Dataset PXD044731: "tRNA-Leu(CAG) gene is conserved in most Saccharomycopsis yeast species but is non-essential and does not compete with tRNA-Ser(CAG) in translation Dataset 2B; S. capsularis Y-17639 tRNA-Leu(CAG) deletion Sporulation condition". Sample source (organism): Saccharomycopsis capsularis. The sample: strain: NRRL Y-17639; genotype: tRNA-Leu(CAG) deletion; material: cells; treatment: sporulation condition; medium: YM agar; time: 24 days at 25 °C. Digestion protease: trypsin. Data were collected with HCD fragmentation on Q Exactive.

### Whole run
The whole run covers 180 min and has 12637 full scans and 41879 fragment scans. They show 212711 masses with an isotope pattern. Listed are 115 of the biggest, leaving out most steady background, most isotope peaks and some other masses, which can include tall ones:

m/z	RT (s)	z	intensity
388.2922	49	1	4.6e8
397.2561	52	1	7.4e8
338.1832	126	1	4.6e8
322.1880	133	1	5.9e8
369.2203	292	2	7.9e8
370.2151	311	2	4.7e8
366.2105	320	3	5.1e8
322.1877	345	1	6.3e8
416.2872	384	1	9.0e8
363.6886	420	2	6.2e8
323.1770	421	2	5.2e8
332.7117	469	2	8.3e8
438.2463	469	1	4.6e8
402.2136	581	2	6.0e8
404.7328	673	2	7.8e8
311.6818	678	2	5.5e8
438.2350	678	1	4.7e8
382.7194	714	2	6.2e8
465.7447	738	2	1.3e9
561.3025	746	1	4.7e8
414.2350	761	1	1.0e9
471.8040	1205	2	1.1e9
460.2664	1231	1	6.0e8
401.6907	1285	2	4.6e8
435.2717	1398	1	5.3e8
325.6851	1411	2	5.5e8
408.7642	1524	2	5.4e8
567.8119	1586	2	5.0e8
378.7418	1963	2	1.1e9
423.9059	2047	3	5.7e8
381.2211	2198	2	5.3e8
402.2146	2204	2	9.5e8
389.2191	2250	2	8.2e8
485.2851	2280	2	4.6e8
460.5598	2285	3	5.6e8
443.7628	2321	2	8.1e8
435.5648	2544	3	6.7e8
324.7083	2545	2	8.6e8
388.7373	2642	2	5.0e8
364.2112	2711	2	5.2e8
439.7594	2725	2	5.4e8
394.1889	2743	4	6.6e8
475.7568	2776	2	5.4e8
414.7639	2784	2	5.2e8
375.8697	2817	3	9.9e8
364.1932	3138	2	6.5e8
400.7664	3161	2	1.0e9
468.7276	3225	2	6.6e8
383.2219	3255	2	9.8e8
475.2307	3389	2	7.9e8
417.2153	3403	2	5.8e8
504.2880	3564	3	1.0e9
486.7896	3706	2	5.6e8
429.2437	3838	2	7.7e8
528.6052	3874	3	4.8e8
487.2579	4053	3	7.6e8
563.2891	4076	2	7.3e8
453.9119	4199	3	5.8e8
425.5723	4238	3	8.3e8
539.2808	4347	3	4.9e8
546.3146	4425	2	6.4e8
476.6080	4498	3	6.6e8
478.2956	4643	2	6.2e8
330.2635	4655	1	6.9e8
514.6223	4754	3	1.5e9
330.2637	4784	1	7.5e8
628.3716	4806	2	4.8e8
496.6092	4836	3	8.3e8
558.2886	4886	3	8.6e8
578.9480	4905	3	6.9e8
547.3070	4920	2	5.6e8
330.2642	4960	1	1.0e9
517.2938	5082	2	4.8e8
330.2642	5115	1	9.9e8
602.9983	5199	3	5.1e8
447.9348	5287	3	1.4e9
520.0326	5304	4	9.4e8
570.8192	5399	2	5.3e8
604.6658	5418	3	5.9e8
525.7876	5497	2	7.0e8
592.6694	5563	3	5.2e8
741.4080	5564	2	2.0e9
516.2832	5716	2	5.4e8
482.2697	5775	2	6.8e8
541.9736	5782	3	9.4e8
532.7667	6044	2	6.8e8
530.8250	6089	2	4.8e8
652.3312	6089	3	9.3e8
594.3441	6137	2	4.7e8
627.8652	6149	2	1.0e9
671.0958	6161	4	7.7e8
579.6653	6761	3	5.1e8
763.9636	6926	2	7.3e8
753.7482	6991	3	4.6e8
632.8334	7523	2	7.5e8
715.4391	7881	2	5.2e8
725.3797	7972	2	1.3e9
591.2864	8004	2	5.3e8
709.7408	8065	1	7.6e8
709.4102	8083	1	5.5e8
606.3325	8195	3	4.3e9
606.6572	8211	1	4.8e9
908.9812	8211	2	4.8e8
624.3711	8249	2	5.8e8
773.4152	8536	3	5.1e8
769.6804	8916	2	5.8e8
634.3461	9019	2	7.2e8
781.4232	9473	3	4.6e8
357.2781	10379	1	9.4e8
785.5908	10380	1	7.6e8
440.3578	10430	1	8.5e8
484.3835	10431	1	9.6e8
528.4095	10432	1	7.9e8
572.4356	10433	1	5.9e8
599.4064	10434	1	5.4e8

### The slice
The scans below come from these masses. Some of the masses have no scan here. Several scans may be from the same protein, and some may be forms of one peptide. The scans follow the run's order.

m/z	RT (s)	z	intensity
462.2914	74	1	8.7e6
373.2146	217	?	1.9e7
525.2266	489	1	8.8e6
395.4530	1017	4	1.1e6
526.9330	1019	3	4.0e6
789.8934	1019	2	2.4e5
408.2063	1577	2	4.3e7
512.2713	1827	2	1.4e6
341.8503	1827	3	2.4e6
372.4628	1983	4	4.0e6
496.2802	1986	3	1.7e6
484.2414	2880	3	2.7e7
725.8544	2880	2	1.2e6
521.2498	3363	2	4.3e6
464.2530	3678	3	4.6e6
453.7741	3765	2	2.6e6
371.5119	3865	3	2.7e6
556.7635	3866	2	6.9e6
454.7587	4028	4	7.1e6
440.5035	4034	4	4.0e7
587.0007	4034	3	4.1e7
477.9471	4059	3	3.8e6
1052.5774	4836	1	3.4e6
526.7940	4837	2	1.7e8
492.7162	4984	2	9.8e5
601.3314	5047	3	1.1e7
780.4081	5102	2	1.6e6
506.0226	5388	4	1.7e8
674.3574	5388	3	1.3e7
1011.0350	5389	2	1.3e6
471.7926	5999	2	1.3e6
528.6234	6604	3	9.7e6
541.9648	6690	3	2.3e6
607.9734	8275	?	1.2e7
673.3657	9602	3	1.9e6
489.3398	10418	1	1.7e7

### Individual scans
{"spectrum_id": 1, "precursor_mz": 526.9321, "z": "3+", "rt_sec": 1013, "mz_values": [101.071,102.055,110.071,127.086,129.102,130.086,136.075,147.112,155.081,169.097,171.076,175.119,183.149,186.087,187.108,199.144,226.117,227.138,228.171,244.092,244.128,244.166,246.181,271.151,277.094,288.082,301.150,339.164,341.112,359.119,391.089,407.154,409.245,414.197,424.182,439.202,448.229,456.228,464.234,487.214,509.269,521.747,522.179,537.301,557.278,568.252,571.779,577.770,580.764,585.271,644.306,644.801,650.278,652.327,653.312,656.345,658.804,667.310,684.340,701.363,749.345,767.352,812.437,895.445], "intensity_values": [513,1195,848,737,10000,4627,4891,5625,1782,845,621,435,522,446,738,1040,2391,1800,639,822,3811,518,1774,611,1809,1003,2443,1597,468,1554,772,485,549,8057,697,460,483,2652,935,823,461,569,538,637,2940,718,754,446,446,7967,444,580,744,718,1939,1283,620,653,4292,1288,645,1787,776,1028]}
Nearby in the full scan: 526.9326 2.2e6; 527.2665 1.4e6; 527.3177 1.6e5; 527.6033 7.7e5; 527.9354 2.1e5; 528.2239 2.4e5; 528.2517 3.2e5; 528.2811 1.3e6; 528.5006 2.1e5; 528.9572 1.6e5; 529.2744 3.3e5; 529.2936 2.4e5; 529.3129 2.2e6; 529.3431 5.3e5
Identified fragments:
147.112 y1
246.181 y2
537.301 y5
652.327 y6
767.352 y7
895.445 y8
448.229 y8^2
271.151 b2
456.228 b4
585.271 b5
684.340 b6
812.437 b7
464.234 b8^2
521.747 b9^2
667.310 b12^2
129.102 y1-H2O
130.086 y1-NH3
228.171 y2-H2O
749.345 y7-H2O
439.202 b4-NH3
557.278 a5
656.345 a6
288.082 internal-DDG
407.154 internal-DGSF
414.197 internal-ANEV
102.055 imm. E
Plausible peptides:
* RNANEVKDDGSFVK, high

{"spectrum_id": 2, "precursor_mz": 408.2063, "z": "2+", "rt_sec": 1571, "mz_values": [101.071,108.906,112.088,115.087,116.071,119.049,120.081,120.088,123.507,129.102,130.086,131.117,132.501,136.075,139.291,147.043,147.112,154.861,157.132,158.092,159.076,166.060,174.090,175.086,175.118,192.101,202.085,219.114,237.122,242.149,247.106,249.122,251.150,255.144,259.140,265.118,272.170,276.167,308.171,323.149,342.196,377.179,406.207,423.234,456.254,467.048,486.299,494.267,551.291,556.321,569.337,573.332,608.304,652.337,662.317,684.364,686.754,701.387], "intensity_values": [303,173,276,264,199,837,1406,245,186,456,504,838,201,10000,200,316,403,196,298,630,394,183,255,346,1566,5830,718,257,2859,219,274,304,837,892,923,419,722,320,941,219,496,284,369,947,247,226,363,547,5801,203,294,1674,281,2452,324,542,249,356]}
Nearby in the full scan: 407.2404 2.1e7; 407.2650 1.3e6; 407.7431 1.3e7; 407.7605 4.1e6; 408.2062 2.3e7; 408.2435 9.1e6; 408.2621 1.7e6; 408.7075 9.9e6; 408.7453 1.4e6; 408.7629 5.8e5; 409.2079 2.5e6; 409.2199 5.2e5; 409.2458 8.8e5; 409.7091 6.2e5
Identified fragments:
175.118 y1
276.167 y2
423.234 y3
494.267 y4
551.291 y5
652.337 y6
265.118 b2
158.092 y1-NH3
259.140 y2-NH3
406.207 y3-NH3
247.106 b2-H2O
237.122 a2
159.076 internal-TG
219.114 internal-AF
249.122 internal-FT
377.179 internal-TGAF
112.088 imm. R-NH3
120.081 imm. F
136.075 imm. Y
Plausible peptides:
* YTGAFTR, high

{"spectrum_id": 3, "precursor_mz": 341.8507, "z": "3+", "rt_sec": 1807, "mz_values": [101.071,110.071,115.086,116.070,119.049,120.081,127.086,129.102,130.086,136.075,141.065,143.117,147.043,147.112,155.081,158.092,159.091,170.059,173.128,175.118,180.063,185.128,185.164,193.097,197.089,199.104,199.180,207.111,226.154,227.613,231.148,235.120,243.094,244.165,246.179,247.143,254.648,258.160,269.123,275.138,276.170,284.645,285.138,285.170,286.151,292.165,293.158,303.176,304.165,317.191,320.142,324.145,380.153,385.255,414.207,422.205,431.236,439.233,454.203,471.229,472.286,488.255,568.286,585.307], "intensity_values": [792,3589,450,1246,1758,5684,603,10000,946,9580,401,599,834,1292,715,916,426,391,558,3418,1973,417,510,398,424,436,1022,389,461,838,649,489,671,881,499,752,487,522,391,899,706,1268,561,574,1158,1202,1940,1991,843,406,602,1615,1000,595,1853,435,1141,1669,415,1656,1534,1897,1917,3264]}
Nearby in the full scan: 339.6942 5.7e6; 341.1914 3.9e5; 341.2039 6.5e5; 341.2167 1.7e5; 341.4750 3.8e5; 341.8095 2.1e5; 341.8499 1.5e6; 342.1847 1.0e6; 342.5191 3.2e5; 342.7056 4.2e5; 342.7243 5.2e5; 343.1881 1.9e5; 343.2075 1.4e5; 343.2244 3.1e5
Identified fragments:
175.118 y1
303.176 y2
431.236 y3
488.255 y4
585.307 y5
293.158 y5^2
292.165 b2
439.233 b3
158.092 y1-NH3
286.151 y2-NH3
414.207 y3-NH3
471.229 y4-NH3
568.286 y5-NH3
284.645 y5-NH3^2
275.138 b2-NH3
422.205 b3-NH3
127.086 internal-PG-CO
155.081 internal-PG
276.170 internal-KF
101.071 imm. Q
120.081 imm. F
136.075 imm. Y
Plausible peptides:
* YKFPGQQR, high

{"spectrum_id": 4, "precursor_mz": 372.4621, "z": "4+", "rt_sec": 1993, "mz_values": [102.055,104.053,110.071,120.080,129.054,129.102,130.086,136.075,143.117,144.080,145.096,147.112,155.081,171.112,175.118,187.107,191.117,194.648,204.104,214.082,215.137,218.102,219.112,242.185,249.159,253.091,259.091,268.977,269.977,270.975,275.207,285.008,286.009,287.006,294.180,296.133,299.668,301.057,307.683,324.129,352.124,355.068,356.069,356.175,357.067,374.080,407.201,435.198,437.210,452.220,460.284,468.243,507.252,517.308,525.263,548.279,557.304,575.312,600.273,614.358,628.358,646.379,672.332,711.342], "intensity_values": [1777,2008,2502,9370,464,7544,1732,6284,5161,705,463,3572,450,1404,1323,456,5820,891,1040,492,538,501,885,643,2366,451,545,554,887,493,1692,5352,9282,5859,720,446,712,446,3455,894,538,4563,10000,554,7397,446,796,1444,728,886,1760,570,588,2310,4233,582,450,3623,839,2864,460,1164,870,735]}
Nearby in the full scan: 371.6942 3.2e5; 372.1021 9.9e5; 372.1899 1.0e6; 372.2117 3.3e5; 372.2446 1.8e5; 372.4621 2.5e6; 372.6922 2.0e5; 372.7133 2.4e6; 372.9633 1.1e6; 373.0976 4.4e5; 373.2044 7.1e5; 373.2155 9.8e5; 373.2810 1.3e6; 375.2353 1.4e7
Identified fragments:
147.112 y1
275.207 y2
194.648 y3^2
646.379 y5
452.220 b4
129.102 y1-H2O
130.086 y1-NH3
628.358 y5-H2O
435.198 b4-NH3
218.102 b4-NH3^2
548.279 b5-NH3
711.342 b6-NH3
356.175 b6-NH3^2
102.055 imm. E
110.071 imm. H
136.075 imm. Y
Plausible peptides:
* KADHIYIEEIKK, fairly high

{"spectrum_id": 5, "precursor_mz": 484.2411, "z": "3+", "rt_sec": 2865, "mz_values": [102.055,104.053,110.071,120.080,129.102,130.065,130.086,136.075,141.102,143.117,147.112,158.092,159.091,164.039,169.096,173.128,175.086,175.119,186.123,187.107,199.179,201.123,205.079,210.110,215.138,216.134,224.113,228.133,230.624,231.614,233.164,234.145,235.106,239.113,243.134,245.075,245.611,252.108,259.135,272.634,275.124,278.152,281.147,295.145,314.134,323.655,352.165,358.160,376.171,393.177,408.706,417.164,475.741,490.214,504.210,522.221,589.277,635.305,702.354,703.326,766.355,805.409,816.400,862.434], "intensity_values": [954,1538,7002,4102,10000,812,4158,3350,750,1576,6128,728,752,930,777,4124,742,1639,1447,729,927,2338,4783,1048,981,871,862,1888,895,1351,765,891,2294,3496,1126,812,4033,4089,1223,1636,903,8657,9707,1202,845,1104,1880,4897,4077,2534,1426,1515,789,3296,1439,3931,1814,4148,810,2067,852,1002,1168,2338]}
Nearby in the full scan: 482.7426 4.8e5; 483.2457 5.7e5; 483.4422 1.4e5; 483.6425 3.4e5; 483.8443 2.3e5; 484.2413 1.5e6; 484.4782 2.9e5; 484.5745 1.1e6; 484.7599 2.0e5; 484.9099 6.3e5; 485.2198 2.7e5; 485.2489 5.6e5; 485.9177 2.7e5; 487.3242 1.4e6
Identified fragments: no assignments
Plausible peptides: no confident match

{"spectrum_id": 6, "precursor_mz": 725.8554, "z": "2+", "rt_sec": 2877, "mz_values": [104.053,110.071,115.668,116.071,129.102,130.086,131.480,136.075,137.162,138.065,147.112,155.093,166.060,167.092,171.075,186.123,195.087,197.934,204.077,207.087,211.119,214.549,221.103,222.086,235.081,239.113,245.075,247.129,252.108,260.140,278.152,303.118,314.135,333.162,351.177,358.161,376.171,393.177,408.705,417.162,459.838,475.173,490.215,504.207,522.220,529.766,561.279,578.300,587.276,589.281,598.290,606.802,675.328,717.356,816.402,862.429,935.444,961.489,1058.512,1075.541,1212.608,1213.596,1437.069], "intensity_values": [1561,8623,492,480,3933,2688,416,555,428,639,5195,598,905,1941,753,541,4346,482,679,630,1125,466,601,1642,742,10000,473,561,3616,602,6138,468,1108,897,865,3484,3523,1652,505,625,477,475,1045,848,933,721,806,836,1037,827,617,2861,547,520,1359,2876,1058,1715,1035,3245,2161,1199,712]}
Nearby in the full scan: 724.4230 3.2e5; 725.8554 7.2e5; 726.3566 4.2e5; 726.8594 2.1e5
Identified fragments: no assignments
Plausible peptides: unassigned

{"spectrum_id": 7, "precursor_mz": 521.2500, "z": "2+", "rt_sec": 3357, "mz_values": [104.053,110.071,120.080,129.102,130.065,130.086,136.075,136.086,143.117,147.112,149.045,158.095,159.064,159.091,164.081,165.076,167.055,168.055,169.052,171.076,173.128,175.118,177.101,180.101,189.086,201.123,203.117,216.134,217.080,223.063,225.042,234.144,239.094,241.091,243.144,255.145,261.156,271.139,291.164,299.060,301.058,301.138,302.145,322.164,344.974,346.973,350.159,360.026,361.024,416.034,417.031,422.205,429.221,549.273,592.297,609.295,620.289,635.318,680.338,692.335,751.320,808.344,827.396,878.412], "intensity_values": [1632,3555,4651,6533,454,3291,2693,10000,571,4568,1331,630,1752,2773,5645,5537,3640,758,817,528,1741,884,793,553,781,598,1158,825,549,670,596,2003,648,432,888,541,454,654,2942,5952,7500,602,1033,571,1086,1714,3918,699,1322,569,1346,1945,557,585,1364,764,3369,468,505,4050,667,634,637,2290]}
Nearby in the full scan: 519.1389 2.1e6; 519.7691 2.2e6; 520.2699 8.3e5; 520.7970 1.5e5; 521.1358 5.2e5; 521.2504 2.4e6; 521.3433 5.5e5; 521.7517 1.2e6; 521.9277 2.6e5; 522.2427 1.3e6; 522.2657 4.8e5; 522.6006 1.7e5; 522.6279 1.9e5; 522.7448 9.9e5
Identified fragments:
147.112 y1
422.205 y4
635.318 y7
692.335 y8
878.412 y9
164.081 b1
350.159 b2
620.289 b6
129.102 y1-H2O
130.086 y1-NH3
201.123 y2-NH3
136.086 a1
322.164 a2
592.297 a6
271.139 internal-GGGV
104.053 imm. M
110.071 imm. H
159.091 imm. W
Plausible peptides:
* (+26.02)-HWGGGVM(+15.99)GAK, medium

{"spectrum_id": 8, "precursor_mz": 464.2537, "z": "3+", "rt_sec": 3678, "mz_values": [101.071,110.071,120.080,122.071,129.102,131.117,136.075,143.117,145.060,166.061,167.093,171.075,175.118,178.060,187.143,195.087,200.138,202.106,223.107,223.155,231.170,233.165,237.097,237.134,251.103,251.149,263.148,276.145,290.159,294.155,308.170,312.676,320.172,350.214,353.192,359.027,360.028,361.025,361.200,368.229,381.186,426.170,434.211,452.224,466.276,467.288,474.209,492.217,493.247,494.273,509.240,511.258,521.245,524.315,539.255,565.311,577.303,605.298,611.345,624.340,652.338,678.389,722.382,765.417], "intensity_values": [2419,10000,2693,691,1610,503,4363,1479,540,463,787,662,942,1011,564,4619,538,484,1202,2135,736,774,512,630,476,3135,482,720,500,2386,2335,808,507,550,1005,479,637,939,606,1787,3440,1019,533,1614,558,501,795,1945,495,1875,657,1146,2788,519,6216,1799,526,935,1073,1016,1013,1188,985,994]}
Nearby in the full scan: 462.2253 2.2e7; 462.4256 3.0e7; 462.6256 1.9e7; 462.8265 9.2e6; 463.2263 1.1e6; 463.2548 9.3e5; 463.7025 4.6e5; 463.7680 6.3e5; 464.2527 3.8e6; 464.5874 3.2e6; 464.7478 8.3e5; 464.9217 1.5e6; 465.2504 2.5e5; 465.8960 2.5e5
Identified fragments:
231.170 y2
368.229 y3
524.315 y5
611.345 y6
195.087 b2
308.170 b3
539.255 b6
652.338 b7
434.211 b9^2
722.382 y7-NH3
361.200 y7-H2O^2
290.159 b3-H2O
521.245 b6-H2O
167.093 a2
511.258 a6
624.340 a7
294.155 internal-GVH
381.186 internal-SGVH
101.071 imm. Q
110.071 imm. H
Plausible peptides:
* GHLSSGLQSGVHIV, high

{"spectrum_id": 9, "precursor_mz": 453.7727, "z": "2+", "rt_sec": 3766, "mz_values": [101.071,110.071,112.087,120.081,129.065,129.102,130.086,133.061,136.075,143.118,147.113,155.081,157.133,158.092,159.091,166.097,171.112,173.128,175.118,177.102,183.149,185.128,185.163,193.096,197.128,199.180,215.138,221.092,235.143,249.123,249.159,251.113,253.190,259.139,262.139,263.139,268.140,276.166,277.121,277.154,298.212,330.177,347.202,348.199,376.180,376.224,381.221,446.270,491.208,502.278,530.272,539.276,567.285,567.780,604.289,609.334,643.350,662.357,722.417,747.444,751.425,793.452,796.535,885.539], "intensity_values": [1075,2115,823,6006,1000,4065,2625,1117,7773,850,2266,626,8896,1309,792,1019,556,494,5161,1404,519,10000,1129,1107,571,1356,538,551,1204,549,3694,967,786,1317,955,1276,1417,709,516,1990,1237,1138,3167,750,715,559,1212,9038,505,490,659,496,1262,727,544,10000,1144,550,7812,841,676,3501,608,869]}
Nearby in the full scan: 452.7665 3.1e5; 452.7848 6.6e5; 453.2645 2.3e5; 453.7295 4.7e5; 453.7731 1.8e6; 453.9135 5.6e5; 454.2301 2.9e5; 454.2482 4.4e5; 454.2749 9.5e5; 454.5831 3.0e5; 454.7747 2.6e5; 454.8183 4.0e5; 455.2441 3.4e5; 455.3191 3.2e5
Identified fragments:
175.118 y1
276.166 y2
347.202 y3
446.270 y4
609.334 y5
722.417 y6
793.452 y7
185.128 b2
298.212 b3
158.092 y1-NH3
259.139 y2-NH3
330.177 y3-NH3
157.133 a2
143.118 internal-VA-CO
171.112 internal-VA
235.143 internal-YV-CO
249.159 internal-LY-CO
263.139 internal-YV
277.154 internal-LY
376.224 internal-LYV
112.087 imm. R-NH3
136.075 imm. Y
Plausible peptides:
* LALYVATR, high

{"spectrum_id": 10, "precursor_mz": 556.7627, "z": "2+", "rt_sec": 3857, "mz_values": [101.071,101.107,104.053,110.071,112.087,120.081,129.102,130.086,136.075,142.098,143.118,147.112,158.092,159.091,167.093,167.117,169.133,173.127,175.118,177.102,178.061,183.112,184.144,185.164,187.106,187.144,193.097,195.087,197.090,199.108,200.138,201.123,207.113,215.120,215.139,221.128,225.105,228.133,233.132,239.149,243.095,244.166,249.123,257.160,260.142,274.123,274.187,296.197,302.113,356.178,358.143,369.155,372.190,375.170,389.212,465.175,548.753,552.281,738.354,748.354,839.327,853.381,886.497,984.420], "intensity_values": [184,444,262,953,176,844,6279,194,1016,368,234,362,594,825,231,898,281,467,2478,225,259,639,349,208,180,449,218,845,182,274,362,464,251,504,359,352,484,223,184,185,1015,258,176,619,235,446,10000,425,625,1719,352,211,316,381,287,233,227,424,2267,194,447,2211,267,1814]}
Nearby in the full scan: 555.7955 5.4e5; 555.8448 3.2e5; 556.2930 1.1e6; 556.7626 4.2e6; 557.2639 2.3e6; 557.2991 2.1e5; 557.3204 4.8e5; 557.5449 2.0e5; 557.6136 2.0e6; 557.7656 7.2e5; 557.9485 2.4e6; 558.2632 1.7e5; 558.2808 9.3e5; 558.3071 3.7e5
Identified fragments:
175.118 y1
274.187 y2
389.212 y3
552.281 y4
738.354 y5
853.381 y6
984.420 y7
260.142 b2
375.170 b3
158.092 y1-NH3
257.160 y2-NH3
372.190 y3-NH3
358.143 b3-NH3
101.107 a1
302.113 internal-DW
465.175 internal-DWY
104.053 imm. M
112.087 imm. R-NH3
136.075 imm. Y
159.091 imm. W
Plausible peptides:
* KMDWYDVR, high

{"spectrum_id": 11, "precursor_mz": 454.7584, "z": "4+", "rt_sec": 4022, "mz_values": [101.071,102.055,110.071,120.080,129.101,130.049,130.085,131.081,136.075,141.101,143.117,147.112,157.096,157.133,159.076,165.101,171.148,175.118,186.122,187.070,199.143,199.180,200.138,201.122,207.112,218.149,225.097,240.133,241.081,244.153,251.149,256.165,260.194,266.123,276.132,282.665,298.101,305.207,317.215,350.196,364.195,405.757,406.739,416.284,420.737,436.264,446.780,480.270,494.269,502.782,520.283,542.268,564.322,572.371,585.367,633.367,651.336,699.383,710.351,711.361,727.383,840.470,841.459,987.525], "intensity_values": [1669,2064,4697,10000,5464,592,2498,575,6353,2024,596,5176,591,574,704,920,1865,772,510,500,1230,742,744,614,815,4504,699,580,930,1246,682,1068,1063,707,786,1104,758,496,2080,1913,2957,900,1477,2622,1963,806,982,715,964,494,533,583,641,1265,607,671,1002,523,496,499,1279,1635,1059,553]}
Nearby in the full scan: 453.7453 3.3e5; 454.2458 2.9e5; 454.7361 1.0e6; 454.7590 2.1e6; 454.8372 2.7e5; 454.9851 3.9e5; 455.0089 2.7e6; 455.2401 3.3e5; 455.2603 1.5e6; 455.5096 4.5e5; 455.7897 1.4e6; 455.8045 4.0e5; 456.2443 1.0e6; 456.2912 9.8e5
Identified fragments:
147.112 y1
218.149 y2
317.215 y3
416.284 y4
572.371 y6
436.264 b3
564.322 b4
282.665 b4^2
727.383 b5
364.195 b5^2
840.470 b6
420.737 b6^2
987.525 b7
494.269 b7^2
651.336 b10^2
129.101 y1-H2O
130.085 y1-NH3
200.138 y2-H2O
201.122 y2-NH3
141.101 b2-H2O^2
710.351 b5-NH3
157.096 internal-GV
159.076 internal-EG-CO
171.148 internal-VV-CO
187.070 internal-EG
199.143 internal-VV
251.149 internal-IH
256.165 internal-GVV
266.123 internal-HQ
276.132 internal-FQ
542.268 internal-IHQY
101.071 imm. Q
102.055 imm. E
110.071 imm. H
120.080 imm. F
136.075 imm. Y
Plausible peptides:
* K(+57.02)IHQYLFQEGVVVAK, medium

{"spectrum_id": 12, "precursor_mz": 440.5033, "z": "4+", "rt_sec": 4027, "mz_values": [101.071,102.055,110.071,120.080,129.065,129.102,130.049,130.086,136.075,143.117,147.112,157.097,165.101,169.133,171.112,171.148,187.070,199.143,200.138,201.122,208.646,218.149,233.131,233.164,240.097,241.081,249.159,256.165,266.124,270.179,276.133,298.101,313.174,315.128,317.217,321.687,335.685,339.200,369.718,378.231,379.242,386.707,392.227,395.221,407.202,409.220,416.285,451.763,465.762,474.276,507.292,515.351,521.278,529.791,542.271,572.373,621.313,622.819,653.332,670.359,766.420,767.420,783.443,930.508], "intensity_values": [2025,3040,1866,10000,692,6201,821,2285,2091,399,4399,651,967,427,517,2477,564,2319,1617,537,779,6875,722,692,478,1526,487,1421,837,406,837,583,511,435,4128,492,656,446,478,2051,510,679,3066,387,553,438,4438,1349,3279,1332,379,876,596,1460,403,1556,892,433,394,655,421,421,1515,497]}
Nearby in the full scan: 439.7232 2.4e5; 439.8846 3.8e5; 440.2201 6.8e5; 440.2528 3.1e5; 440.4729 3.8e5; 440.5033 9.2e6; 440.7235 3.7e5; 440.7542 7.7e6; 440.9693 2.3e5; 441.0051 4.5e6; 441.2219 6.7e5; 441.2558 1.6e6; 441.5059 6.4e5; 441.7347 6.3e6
Identified fragments:
147.112 y1
218.149 y2
317.217 y3
416.285 y4
208.646 y4^2
515.351 y5
572.373 y6
379.242 b3
670.359 b5
335.685 b5^2
783.443 b6
392.227 b6^2
930.508 b7
465.762 b7^2
529.791 b8^2
622.819 b10^2
129.102 y1-H2O
130.086 y1-NH3
200.138 y2-H2O
201.122 y2-NH3
653.332 b5-NH3
766.420 b6-NH3
521.278 b8-NH3^2
143.117 internal-VA-CO
157.097 internal-GV
171.112 internal-VA
171.148 internal-VV-CO
187.070 internal-EG
199.143 internal-VV
256.165 internal-GVV
266.124 internal-HQ
270.179 internal-VVA
276.133 internal-FQ
315.128 internal-QEG
542.271 internal-IHQY
101.071 imm. Q
102.055 imm. E
110.071 imm. H
120.080 imm. F
136.075 imm. Y
767.420 b6-NH3 iso1
Plausible peptides:
* KIHQYLFQEGVVVAK, high

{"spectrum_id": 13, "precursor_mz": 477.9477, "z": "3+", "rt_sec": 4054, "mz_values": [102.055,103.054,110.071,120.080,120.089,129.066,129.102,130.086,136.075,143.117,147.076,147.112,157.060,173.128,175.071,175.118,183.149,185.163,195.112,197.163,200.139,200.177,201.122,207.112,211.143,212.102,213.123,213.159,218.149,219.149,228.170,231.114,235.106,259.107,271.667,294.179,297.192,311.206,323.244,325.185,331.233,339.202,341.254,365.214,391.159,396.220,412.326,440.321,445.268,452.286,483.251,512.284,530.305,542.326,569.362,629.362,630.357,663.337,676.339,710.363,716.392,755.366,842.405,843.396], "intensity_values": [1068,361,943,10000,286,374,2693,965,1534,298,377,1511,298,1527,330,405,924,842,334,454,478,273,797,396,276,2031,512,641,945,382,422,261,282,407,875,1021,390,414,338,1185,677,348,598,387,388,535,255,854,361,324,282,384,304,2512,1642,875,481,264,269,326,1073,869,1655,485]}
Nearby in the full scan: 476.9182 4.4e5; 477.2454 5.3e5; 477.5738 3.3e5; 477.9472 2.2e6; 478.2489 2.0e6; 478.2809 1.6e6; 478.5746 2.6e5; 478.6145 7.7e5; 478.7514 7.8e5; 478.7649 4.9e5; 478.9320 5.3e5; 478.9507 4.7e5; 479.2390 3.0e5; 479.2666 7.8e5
Identified fragments:
147.112 y1
218.149 y2
331.233 y3
542.326 y5
271.667 y5^2
629.362 y6
716.392 y7
228.170 b2
341.254 b3
440.321 b4
569.362 b5
129.102 y1-H2O
130.086 y1-NH3
200.139 y2-H2O
201.122 y2-NH3
211.143 b2-NH3
323.244 b3-H2O
200.177 a2
412.326 a4
147.076 internal-SS-CO
157.060 internal-SS-H2O
175.071 internal-SS
185.163 internal-VI-CO
207.112 internal-FS-CO
212.102 internal-PN
213.159 internal-VI
235.106 internal-FS
325.185 internal-PNI
396.220 internal-PNIA
102.055 imm. E
120.080 imm. F
Plausible peptides:
* KVIVEFSSPNIAK, high

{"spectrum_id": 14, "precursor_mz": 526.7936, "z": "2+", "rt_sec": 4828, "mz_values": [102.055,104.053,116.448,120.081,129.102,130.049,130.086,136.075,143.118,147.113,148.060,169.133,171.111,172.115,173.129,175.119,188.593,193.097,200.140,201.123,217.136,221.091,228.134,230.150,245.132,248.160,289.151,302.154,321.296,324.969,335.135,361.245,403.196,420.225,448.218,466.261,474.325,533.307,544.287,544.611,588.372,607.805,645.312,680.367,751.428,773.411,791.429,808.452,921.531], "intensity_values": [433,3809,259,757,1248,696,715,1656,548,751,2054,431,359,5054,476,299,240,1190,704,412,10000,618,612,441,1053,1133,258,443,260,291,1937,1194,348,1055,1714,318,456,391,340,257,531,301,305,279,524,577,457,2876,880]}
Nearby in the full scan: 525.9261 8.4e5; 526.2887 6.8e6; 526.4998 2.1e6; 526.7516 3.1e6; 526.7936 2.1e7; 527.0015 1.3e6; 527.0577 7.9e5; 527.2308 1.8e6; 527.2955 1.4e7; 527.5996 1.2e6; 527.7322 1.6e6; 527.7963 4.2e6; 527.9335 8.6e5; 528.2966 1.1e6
Identified fragments:
147.113 y1
248.160 y2
361.245 y3
474.325 y4
588.372 y5
751.428 y6
808.452 y7
921.531 y8
245.132 b2
302.154 b3
129.102 y1-H2O
130.086 y1-NH3
230.150 y2-H2O
791.429 y7-NH3
217.136 a2
143.118 internal-LG-CO
171.111 internal-LG
193.097 internal-GY-CO
200.140 internal-NI-CO
221.091 internal-GY
228.134 internal-NI
335.135 internal-GYN
448.218 internal-LGYN
104.053 imm. M
136.075 imm. Y
Plausible peptides:
* MLGYNIITK, high

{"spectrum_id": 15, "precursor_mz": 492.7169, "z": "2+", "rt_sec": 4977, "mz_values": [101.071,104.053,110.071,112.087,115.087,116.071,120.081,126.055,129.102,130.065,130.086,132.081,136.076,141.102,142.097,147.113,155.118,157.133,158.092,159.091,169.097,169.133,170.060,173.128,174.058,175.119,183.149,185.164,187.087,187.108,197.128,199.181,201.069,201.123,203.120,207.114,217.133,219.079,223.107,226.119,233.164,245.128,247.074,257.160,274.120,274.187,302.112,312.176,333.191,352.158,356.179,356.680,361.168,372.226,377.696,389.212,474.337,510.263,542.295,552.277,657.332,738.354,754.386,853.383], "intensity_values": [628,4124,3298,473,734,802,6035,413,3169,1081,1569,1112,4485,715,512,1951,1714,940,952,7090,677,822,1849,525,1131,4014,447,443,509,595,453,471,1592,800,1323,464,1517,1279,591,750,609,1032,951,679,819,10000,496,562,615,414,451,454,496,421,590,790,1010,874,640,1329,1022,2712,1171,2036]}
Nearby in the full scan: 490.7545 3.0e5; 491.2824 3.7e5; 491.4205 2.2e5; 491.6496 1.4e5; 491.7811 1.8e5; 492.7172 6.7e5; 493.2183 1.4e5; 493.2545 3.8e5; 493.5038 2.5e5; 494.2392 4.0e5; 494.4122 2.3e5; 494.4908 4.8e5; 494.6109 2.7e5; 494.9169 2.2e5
Against scan 10, this peptide measures about 128.09 Da lighter. The peaks in common include scan 10's y1, y2, y3, y4, y5 and y6. Moved by the same mass: that scan's b3 to 247.074 (b2 here).
Identified fragments:
175.119 y1
274.187 y2
389.212 y3
552.277 y4
738.354 y5
853.383 y6
247.074 b2
158.092 y1-NH3
257.160 y2-NH3
361.168 y5-NH3^2
219.079 a2
274.120 internal-DW-CO
302.112 internal-DW
104.053 imm. M
112.087 imm. R-NH3
136.076 imm. Y
159.091 imm. W
Plausible peptides:
* MDWYDVR, high

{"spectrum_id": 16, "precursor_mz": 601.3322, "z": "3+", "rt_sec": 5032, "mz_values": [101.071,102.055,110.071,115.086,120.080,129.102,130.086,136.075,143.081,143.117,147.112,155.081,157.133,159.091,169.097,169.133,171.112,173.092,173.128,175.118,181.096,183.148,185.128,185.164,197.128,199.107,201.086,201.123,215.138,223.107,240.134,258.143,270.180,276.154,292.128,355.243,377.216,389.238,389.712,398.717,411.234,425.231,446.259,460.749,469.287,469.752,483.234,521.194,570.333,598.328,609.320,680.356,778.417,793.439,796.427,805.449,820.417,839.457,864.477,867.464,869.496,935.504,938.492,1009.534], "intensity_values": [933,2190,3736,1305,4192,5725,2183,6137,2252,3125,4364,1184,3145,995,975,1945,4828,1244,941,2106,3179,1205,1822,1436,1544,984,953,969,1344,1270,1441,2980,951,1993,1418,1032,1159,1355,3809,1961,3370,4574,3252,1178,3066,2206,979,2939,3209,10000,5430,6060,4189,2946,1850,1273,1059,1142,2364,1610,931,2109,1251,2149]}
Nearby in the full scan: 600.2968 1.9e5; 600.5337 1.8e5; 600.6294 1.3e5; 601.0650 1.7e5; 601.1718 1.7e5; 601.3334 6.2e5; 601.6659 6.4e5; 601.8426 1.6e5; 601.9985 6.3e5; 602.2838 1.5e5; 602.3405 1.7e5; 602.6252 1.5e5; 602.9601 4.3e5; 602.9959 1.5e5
Identified fragments:
147.112 y1
276.154 y2
389.238 y3
446.259 y4
609.320 y5
680.356 y6
793.439 y7
864.477 y8
935.504 y9
355.243 b3
469.287 b4
598.328 b5
796.427 b7
398.717 b7^2
867.464 b8
938.492 b9
469.752 b9^2
1009.534 b10
129.102 y1-H2O
130.086 y1-NH3
258.143 y2-H2O
120.080 b2-NH3^2
778.417 b7-H2O
389.712 b7-H2O^2
425.231 b8-H2O^2
460.749 b9-H2O^2
570.333 a5
115.086 internal-AA-CO
143.081 internal-AA
143.117 internal-GL-CO
155.081 internal-TA-H2O
157.133 internal-AL-CO
171.112 internal-GL
173.092 internal-TA
181.096 internal-PT-H2O
185.128 internal-AL
199.107 internal-PT
292.128 internal-AYG
102.055 imm. E
136.075 imm. Y
Plausible peptides:
* RVVNEPTAAALAYGLEK, high

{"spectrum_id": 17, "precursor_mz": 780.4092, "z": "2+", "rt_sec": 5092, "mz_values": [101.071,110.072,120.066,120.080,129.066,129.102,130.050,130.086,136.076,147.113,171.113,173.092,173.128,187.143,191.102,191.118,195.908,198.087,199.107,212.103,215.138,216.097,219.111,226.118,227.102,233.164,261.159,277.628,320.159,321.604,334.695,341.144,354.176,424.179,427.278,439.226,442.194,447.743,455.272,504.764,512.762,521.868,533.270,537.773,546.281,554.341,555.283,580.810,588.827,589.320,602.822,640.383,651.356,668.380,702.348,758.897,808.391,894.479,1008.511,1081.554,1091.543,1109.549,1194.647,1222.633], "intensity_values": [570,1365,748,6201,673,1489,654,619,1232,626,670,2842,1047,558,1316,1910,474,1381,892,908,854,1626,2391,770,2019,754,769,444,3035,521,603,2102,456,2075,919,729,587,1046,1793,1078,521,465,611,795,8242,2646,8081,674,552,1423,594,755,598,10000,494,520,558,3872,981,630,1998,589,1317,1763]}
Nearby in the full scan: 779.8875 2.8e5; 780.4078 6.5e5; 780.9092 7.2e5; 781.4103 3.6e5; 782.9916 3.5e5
Identified fragments:
120.066 y1
191.102 y2
455.272 b4
554.341 b5
668.380 b6
894.479 b8
447.743 b8^2
1008.511 b9
504.764 b9^2
1109.549 b10
555.283 b10^2
1222.633 b11
173.092 y2-H2O
320.159 y3-H2O
651.356 b6-NH3
439.226 b8-NH3^2
1091.543 b10-H2O
546.281 b10-H2O^2
602.822 b11-H2O^2
427.278 a4
640.383 a6
1194.647 a11
171.113 internal-AV
187.143 internal-TL-CO
191.118 internal-FA-CO
198.087 internal-NT-H2O
199.107 internal-PE-CO
212.103 internal-NP
215.138 internal-TL
216.097 internal-NT
219.111 internal-FA
227.102 internal-PE
233.164 internal-LF-CO
261.159 internal-LF
341.144 internal-NPE
442.194 internal-PENT
702.348 internal-PENTLF
101.071 imm. Q
120.080 imm. F
Plausible peptides:
* RQAVVNPENTLFAT, high

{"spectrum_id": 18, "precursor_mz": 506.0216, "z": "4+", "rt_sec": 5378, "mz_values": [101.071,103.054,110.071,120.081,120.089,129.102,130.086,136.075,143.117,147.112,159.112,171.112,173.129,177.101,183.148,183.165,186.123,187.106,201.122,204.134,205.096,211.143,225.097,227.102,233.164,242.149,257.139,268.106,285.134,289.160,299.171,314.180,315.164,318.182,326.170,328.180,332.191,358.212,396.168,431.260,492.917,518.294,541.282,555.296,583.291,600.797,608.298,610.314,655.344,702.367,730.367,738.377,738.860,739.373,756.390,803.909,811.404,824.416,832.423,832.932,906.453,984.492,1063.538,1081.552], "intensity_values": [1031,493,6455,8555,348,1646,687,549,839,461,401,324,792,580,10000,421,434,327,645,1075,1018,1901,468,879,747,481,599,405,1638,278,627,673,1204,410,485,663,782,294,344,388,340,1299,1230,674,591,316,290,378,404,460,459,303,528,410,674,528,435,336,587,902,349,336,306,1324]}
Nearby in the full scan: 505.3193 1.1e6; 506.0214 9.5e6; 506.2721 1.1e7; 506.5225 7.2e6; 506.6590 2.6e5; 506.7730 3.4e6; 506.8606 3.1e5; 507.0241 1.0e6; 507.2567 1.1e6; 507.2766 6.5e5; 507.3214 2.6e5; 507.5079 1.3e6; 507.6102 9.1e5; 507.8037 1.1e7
Identified fragments:
147.112 y1
204.134 y2
332.191 y3
431.260 y4
518.294 y5
655.344 y6
328.180 y6^2
756.390 y7
984.492 y9
1081.552 y10
541.282 y10^2
803.909 y14^2
832.423 y15^2
555.296 y15^3
211.143 b2
358.212 b3
129.102 y1-H2O
130.086 y1-NH3
186.123 y2-H2O
187.106 y2-NH3
314.180 y3-H2O
315.164 y3-NH3
738.377 y7-H2O
739.373 y7-NH3
1063.538 y10-H2O
600.797 y11-H2O^2
738.860 y13-NH3^2
183.148 a2
143.117 internal-GL-CO
171.112 internal-GL
173.129 internal-VT-CO
177.101 internal-FG-CO
201.122 internal-VT
205.096 internal-FG
225.097 internal-HS
227.102 internal-PE
242.149 internal-LQ
257.139 internal-FH-CO
285.134 internal-FH
299.171 internal-GLQ
318.182 internal-IFG
326.170 internal-PEV
101.071 imm. Q
110.071 imm. H
120.081 imm. F
832.932 y15^2 iso1
Plausible peptides:
* PIFGLQFHPEVTHSVQGK, high

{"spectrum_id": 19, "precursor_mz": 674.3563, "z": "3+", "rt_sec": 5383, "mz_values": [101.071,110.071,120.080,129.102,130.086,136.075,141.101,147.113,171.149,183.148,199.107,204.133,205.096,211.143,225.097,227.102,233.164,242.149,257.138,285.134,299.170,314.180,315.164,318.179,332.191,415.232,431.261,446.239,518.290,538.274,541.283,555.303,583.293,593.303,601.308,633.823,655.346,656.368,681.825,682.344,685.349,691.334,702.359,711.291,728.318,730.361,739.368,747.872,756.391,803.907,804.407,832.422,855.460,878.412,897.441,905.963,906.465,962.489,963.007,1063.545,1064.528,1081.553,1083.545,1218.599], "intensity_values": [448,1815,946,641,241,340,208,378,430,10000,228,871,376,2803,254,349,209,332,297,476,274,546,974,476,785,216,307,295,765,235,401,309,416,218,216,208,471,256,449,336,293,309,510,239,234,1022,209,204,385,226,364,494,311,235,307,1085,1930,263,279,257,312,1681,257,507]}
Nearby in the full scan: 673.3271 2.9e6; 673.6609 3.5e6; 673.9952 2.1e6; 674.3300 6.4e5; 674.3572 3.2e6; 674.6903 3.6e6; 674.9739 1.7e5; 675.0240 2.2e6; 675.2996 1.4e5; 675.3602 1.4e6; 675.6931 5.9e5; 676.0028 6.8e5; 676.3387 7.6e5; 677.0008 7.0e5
The same neutral mass as scan 18, in a different charge state and at about the same time. The peaks in common include scan 18's y4, y5, y6, y7, y10, y10^2, y14^2 and y15^2.
Identified fragments:
147.113 y1
204.133 y2
332.191 y3
431.261 y4
518.290 y5
655.346 y6
756.391 y7
855.460 y8
1081.553 y10
541.283 y10^2
1218.599 y11
803.907 y14^2
832.422 y15^2
905.963 y16^2
962.489 y17^2
211.143 b2
415.232 b4
656.368 b6
129.102 y1-H2O
130.086 y1-NH3
314.180 y3-H2O
315.164 y3-NH3
739.368 y7-NH3
1063.545 y10-H2O
1064.528 y10-NH3
601.308 y11-NH3^2
897.441 y16-NH3^2
183.148 a2
199.107 internal-PE-CO
205.096 internal-FG
225.097 internal-HS
227.102 internal-PE
242.149 internal-LQ
257.138 internal-FH-CO
285.134 internal-FH
299.170 internal-GLQ
318.179 internal-IFG
446.239 internal-FGLQ
101.071 imm. Q
110.071 imm. H
120.080 imm. F
804.407 y14^2 iso1
906.465 y16^2 iso1
Plausible peptides:
* PIFGLQFHPEVTHSVQGK, high

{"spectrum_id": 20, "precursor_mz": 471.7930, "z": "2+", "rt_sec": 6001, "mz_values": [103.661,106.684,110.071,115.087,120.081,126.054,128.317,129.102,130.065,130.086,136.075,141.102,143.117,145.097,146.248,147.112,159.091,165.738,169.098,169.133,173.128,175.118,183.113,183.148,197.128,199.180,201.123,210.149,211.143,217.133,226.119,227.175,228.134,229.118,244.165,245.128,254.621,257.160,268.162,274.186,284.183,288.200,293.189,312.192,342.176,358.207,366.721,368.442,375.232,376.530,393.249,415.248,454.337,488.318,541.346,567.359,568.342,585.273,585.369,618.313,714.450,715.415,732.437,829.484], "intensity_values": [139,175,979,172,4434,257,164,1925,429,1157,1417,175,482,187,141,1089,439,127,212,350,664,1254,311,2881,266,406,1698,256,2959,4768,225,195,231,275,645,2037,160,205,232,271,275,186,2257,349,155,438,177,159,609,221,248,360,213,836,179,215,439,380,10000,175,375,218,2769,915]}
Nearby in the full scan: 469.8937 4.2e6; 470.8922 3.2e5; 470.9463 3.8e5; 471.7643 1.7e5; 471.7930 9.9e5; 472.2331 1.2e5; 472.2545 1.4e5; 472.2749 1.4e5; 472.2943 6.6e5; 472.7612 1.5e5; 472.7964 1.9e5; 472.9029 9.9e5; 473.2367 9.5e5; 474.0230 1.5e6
Identified fragments:
175.118 y1
274.186 y2
375.232 y3
488.318 y4
585.369 y5
293.189 y5^2
732.437 y6
366.721 y6^2
829.484 y7
415.248 y7^2
211.143 b2
358.207 b3
568.342 b5
257.160 y2-NH3
567.359 y5-H2O
284.183 y5-H2O^2
715.415 y6-NH3
183.148 a2
173.128 internal-TV-CO
183.113 internal-TV-H2O
201.123 internal-TV
217.133 internal-PF-CO
245.128 internal-PF
312.192 internal-PLT
120.081 imm. F
Plausible peptides:
* LPFPLTVR, high

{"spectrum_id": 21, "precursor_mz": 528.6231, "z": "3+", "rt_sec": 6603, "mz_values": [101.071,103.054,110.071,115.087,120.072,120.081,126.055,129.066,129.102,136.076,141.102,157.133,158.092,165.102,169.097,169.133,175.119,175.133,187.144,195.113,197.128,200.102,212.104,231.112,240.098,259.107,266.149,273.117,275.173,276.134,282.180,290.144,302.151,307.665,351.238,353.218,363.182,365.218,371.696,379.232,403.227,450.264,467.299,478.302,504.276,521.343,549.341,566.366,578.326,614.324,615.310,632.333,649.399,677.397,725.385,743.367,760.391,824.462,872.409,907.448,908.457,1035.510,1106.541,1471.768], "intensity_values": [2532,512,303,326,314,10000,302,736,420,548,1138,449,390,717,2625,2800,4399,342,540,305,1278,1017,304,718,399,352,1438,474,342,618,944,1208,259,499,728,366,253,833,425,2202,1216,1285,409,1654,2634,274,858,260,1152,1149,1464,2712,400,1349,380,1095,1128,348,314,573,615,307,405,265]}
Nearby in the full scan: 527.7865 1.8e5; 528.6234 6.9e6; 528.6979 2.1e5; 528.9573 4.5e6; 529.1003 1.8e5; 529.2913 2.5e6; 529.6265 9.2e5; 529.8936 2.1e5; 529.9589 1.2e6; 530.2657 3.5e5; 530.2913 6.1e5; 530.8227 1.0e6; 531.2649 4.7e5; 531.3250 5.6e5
Identified fragments:
175.119 y1
290.144 y2
403.227 y3
504.276 y4
632.333 y5
760.391 y6
907.448 y7
1035.510 y8
1106.541 y9
197.128 b2
365.218 b4
478.302 b5
549.341 b6
677.397 b7
824.462 b8
158.092 y1-NH3
273.117 y2-NH3
614.324 y5-H2O
615.310 y5-NH3
307.665 y5-H2O^2
743.367 y6-NH3
371.696 y6-H2O^2
169.133 a2
521.343 a6
649.399 a7
141.102 internal-PA-CO
169.097 internal-PA
195.113 internal-PP
200.102 internal-AQ
266.149 internal-PPA
276.134 internal-QF
282.180 internal-PAI
353.218 internal-PAIA
379.232 internal-PPAI
578.326 internal-PPAIAQ
101.071 imm. Q
120.081 imm. F
908.457 y7 iso1
Plausible peptides:
* VPPAIAQFQQTLDR, high

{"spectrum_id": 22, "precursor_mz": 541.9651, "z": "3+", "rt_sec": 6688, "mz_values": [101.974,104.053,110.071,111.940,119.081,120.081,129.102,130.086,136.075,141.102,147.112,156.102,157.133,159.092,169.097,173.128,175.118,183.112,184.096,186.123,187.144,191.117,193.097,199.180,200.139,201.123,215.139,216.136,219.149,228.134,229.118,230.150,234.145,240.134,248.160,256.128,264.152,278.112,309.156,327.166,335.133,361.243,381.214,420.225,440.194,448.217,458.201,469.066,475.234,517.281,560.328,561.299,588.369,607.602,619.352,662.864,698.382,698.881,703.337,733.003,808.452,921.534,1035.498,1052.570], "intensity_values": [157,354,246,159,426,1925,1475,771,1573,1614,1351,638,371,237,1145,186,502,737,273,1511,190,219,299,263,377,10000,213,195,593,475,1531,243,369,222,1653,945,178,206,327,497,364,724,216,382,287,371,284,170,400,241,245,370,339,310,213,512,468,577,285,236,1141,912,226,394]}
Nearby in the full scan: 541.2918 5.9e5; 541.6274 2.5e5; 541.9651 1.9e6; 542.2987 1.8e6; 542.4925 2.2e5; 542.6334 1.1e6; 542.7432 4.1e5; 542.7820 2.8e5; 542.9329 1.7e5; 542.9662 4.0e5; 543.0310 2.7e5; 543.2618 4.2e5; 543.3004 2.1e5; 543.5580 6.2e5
Relative to scan 14, this peptide measures about 571.30 Da heavier. Shared peaks include that scan's y1, y2, y3, y5, y7 and y8.
Identified fragments:
147.112 y1
248.160 y2
361.243 y3
588.369 y5
808.452 y7
921.534 y8
1052.570 y9
619.352 y10^2
662.864 y11^2
698.382 y12^2
229.118 b2
703.337 b6
129.102 y1-H2O
130.086 y1-NH3
230.150 y2-H2O
201.123 a2
187.144 internal-IT-CO
200.139 internal-NI-CO
215.139 internal-IT
228.134 internal-NI
278.112 internal-YN
335.133 internal-GYN
448.217 internal-LGYN
475.234 internal-ASK(+57.02)M
517.281 internal-SK(+57.02)ML
104.053 imm. M
136.075 imm. Y
698.881 y12^2 iso1
Plausible peptides:
* DLASK(+57.02)MLGYNIITK, medium

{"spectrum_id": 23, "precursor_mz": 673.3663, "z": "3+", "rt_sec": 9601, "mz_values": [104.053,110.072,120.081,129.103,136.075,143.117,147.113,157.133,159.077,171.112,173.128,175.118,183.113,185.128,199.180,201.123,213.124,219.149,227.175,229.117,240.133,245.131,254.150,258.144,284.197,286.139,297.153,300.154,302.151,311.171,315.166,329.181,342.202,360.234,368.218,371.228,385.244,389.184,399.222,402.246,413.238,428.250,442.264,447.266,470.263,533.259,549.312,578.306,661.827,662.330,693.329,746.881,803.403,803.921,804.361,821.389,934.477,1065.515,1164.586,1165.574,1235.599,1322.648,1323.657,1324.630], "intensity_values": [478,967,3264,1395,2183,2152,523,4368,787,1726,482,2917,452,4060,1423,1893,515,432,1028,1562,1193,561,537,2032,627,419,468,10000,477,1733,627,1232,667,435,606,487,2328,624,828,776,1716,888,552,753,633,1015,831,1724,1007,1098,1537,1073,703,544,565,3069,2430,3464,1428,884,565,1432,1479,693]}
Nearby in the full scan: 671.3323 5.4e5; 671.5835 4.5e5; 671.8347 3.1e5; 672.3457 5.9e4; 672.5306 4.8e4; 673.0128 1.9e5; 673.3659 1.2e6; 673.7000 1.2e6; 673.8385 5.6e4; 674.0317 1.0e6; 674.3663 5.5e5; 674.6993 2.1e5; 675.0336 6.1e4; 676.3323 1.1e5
Identified fragments:
175.118 y1
360.234 y3
447.266 y4
578.306 y5
693.329 y6
821.389 y7
934.477 y8
1065.515 y9
533.259 y9^2
1164.586 y10
1322.648 y12
661.827 y12^2
746.881 y14^2
185.128 b2
300.154 b3
413.238 b4
804.361 y7-NH3
157.133 a2
385.244 a4
143.117 internal-IG-CO
159.077 internal-SA
171.112 internal-IG
173.128 internal-IS-CO
183.113 internal-IS-H2O
199.180 internal-LI-CO
201.123 internal-IS
227.175 internal-LI
229.117 internal-DL
240.133 internal-GIS-H2O
245.131 internal-MI
258.144 internal-GIS
284.197 internal-LIG
302.151 internal-AVM
329.181 internal-GISA
342.202 internal-DLI
371.228 internal-IGIS
389.184 internal-SAVM
399.222 internal-DLIG
104.053 imm. M
662.330 y12^2 iso1
1323.657 y12 iso1
Plausible peptides:
* IADLIGISAVMIQDMSGKR, high

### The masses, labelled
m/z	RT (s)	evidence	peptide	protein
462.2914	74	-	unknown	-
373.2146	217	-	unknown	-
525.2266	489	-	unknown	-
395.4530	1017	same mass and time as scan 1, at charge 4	RNANEVKDDGSFVK	Ribosomal 60S subunit protein L10 (A0AAV5QIV4)
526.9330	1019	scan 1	RNANEVKDDGSFVK	Ribosomal 60S subunit protein L10 (A0AAV5QIV4)
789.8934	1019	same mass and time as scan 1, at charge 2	RNANEVKDDGSFVK	Ribosomal 60S subunit protein L10 (A0AAV5QIV4)
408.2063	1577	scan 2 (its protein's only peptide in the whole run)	YTGAFTR	Uncharacterized protein (A0AAV5QUY2) (rests on one peptide)
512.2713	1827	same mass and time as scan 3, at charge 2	YKFPGQQR	Ribosomal 60S subunit protein L10 (A0AAV5QIV4)
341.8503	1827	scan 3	YKFPGQQR	Ribosomal 60S subunit protein L10 (A0AAV5QIV4)
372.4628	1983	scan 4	KADHIYIEEIKK	GMP synthase [glutamine-hydrolyzing] (A0AAV5QM50)
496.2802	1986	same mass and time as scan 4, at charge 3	KADHIYIEEIKK	GMP synthase [glutamine-hydrolyzing] (A0AAV5QM50)
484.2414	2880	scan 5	unknown	-
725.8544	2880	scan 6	unknown	-
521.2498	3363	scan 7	(+26.02)-HWGGGVM(+15.99)GAK (uncertain)	60S ribosomal protein L8 (A0AAV5QJU0), if the peptide is right
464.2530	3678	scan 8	GHLSSGLQSGVHIV	Succinate--CoA ligase [ADP-forming] subunit beta, mitochondrial (A0AAV5QIG4)
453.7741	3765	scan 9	LALYVATR	arginine--tRNA ligase (A0AAV5QK22)
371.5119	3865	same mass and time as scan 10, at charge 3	KMDWYDVR	ATP-dependent 6-phosphofructokinase (A0AAV5QVX4)
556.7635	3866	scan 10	KMDWYDVR	ATP-dependent 6-phosphofructokinase (A0AAV5QVX4)
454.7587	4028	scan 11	K(+57.02)IHQYLFQEGVVVAK (uncertain)	Ribosomal 40S subunit protein S10A (A0AAV5QUM2), if the peptide is right
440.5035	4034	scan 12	KIHQYLFQEGVVVAK	Ribosomal 40S subunit protein S10A (A0AAV5QUM2)
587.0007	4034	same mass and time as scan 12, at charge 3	KIHQYLFQEGVVVAK	Ribosomal 40S subunit protein S10A (A0AAV5QUM2)
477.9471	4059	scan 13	KVIVEFSSPNIAK	arginine--tRNA ligase (A0AAV5QK22)
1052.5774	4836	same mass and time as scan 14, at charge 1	MLGYNIITK	Succinate--CoA ligase [ADP-forming] subunit beta, mitochondrial (A0AAV5QIG4)
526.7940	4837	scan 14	MLGYNIITK	Succinate--CoA ligase [ADP-forming] subunit beta, mitochondrial (A0AAV5QIG4)
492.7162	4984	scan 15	MDWYDVR	ATP-dependent 6-phosphofructokinase (A0AAV5QVX4)
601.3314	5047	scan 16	RVVNEPTAAALAYGLEK	Hsp70 family ATPase (A0AAV5QP65)
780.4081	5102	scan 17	RQAVVNPENTLFAT	Hsp70 family ATPase (A0AAV5QP65)
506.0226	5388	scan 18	PIFGLQFHPEVTHSVQGK	GMP synthase [glutamine-hydrolyzing] (A0AAV5QM50)
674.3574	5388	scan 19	PIFGLQFHPEVTHSVQGK	GMP synthase [glutamine-hydrolyzing] (A0AAV5QM50)
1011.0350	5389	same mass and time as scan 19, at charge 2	PIFGLQFHPEVTHSVQGK	GMP synthase [glutamine-hydrolyzing] (A0AAV5QM50)
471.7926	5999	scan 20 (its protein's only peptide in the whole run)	LPFPLTVR	ER membrane protein complex subunit 3 (A0AAV5QR05) (rests on one peptide)
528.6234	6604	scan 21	VPPAIAQFQQTLDR	60S ribosomal protein L8 (A0AAV5QJU0)
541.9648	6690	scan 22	DLASK(+57.02)MLGYNIITK (uncertain)	Succinate--CoA ligase [ADP-forming] subunit beta, mitochondrial (A0AAV5QIG4), if the peptide is right
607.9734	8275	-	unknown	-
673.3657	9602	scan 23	IADLIGISAVMIQDMSGKR	arginine--tRNA ligase (A0AAV5QK22)
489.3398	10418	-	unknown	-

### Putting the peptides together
- Scans 1 and 3: 2 peptides of Ribosomal 60S subunit protein L10 (DASC09_018710, A0AAV5QIV4, Saccharomycopsis crataegensis). These scans cover residues 157-164 and 185-198 of its 221 residues.
- Scans 4, 18 and 19: 2 peptides of GMP synthase [glutamine-hydrolyzing] (DASC09_029500, A0AAV5QM50, Saccharomycopsis crataegensis). These scans cover residues 169-186 and 427-438 of its 526 residues.
- Scans 8 and 14: 2 peptides of Succinate--CoA ligase [ADP-forming] subunit beta, mitochondrial (DASC09_016000, A0AAV5QIG4, Saccharomycopsis crataegensis). These scans cover residues 81-94 and 107-115 of its 432 residues. Scan 22 may belong here too.
- Scans 9, 13 and 23: 3 peptides of arginine--tRNA ligase (DASC09_018230, A0AAV5QK22, Saccharomycopsis crataegensis). These scans cover residues 144-156, 451-469 and 583-590 of its 608 residues.
- Scans 10 and 15: 2 peptides of ATP-dependent 6-phosphofructokinase (DASC09_060710, A0AAV5QVX4, Saccharomycopsis crataegensis). These scans cover residues 246-253 of its 974 residues.
- Scans 16 and 17: 2 peptides of Hsp70 family ATPase (DASC09_040250, A0AAV5QP65, Saccharomycopsis crataegensis). These scans cover residues 81-94 and 192-208 of its 644 residues.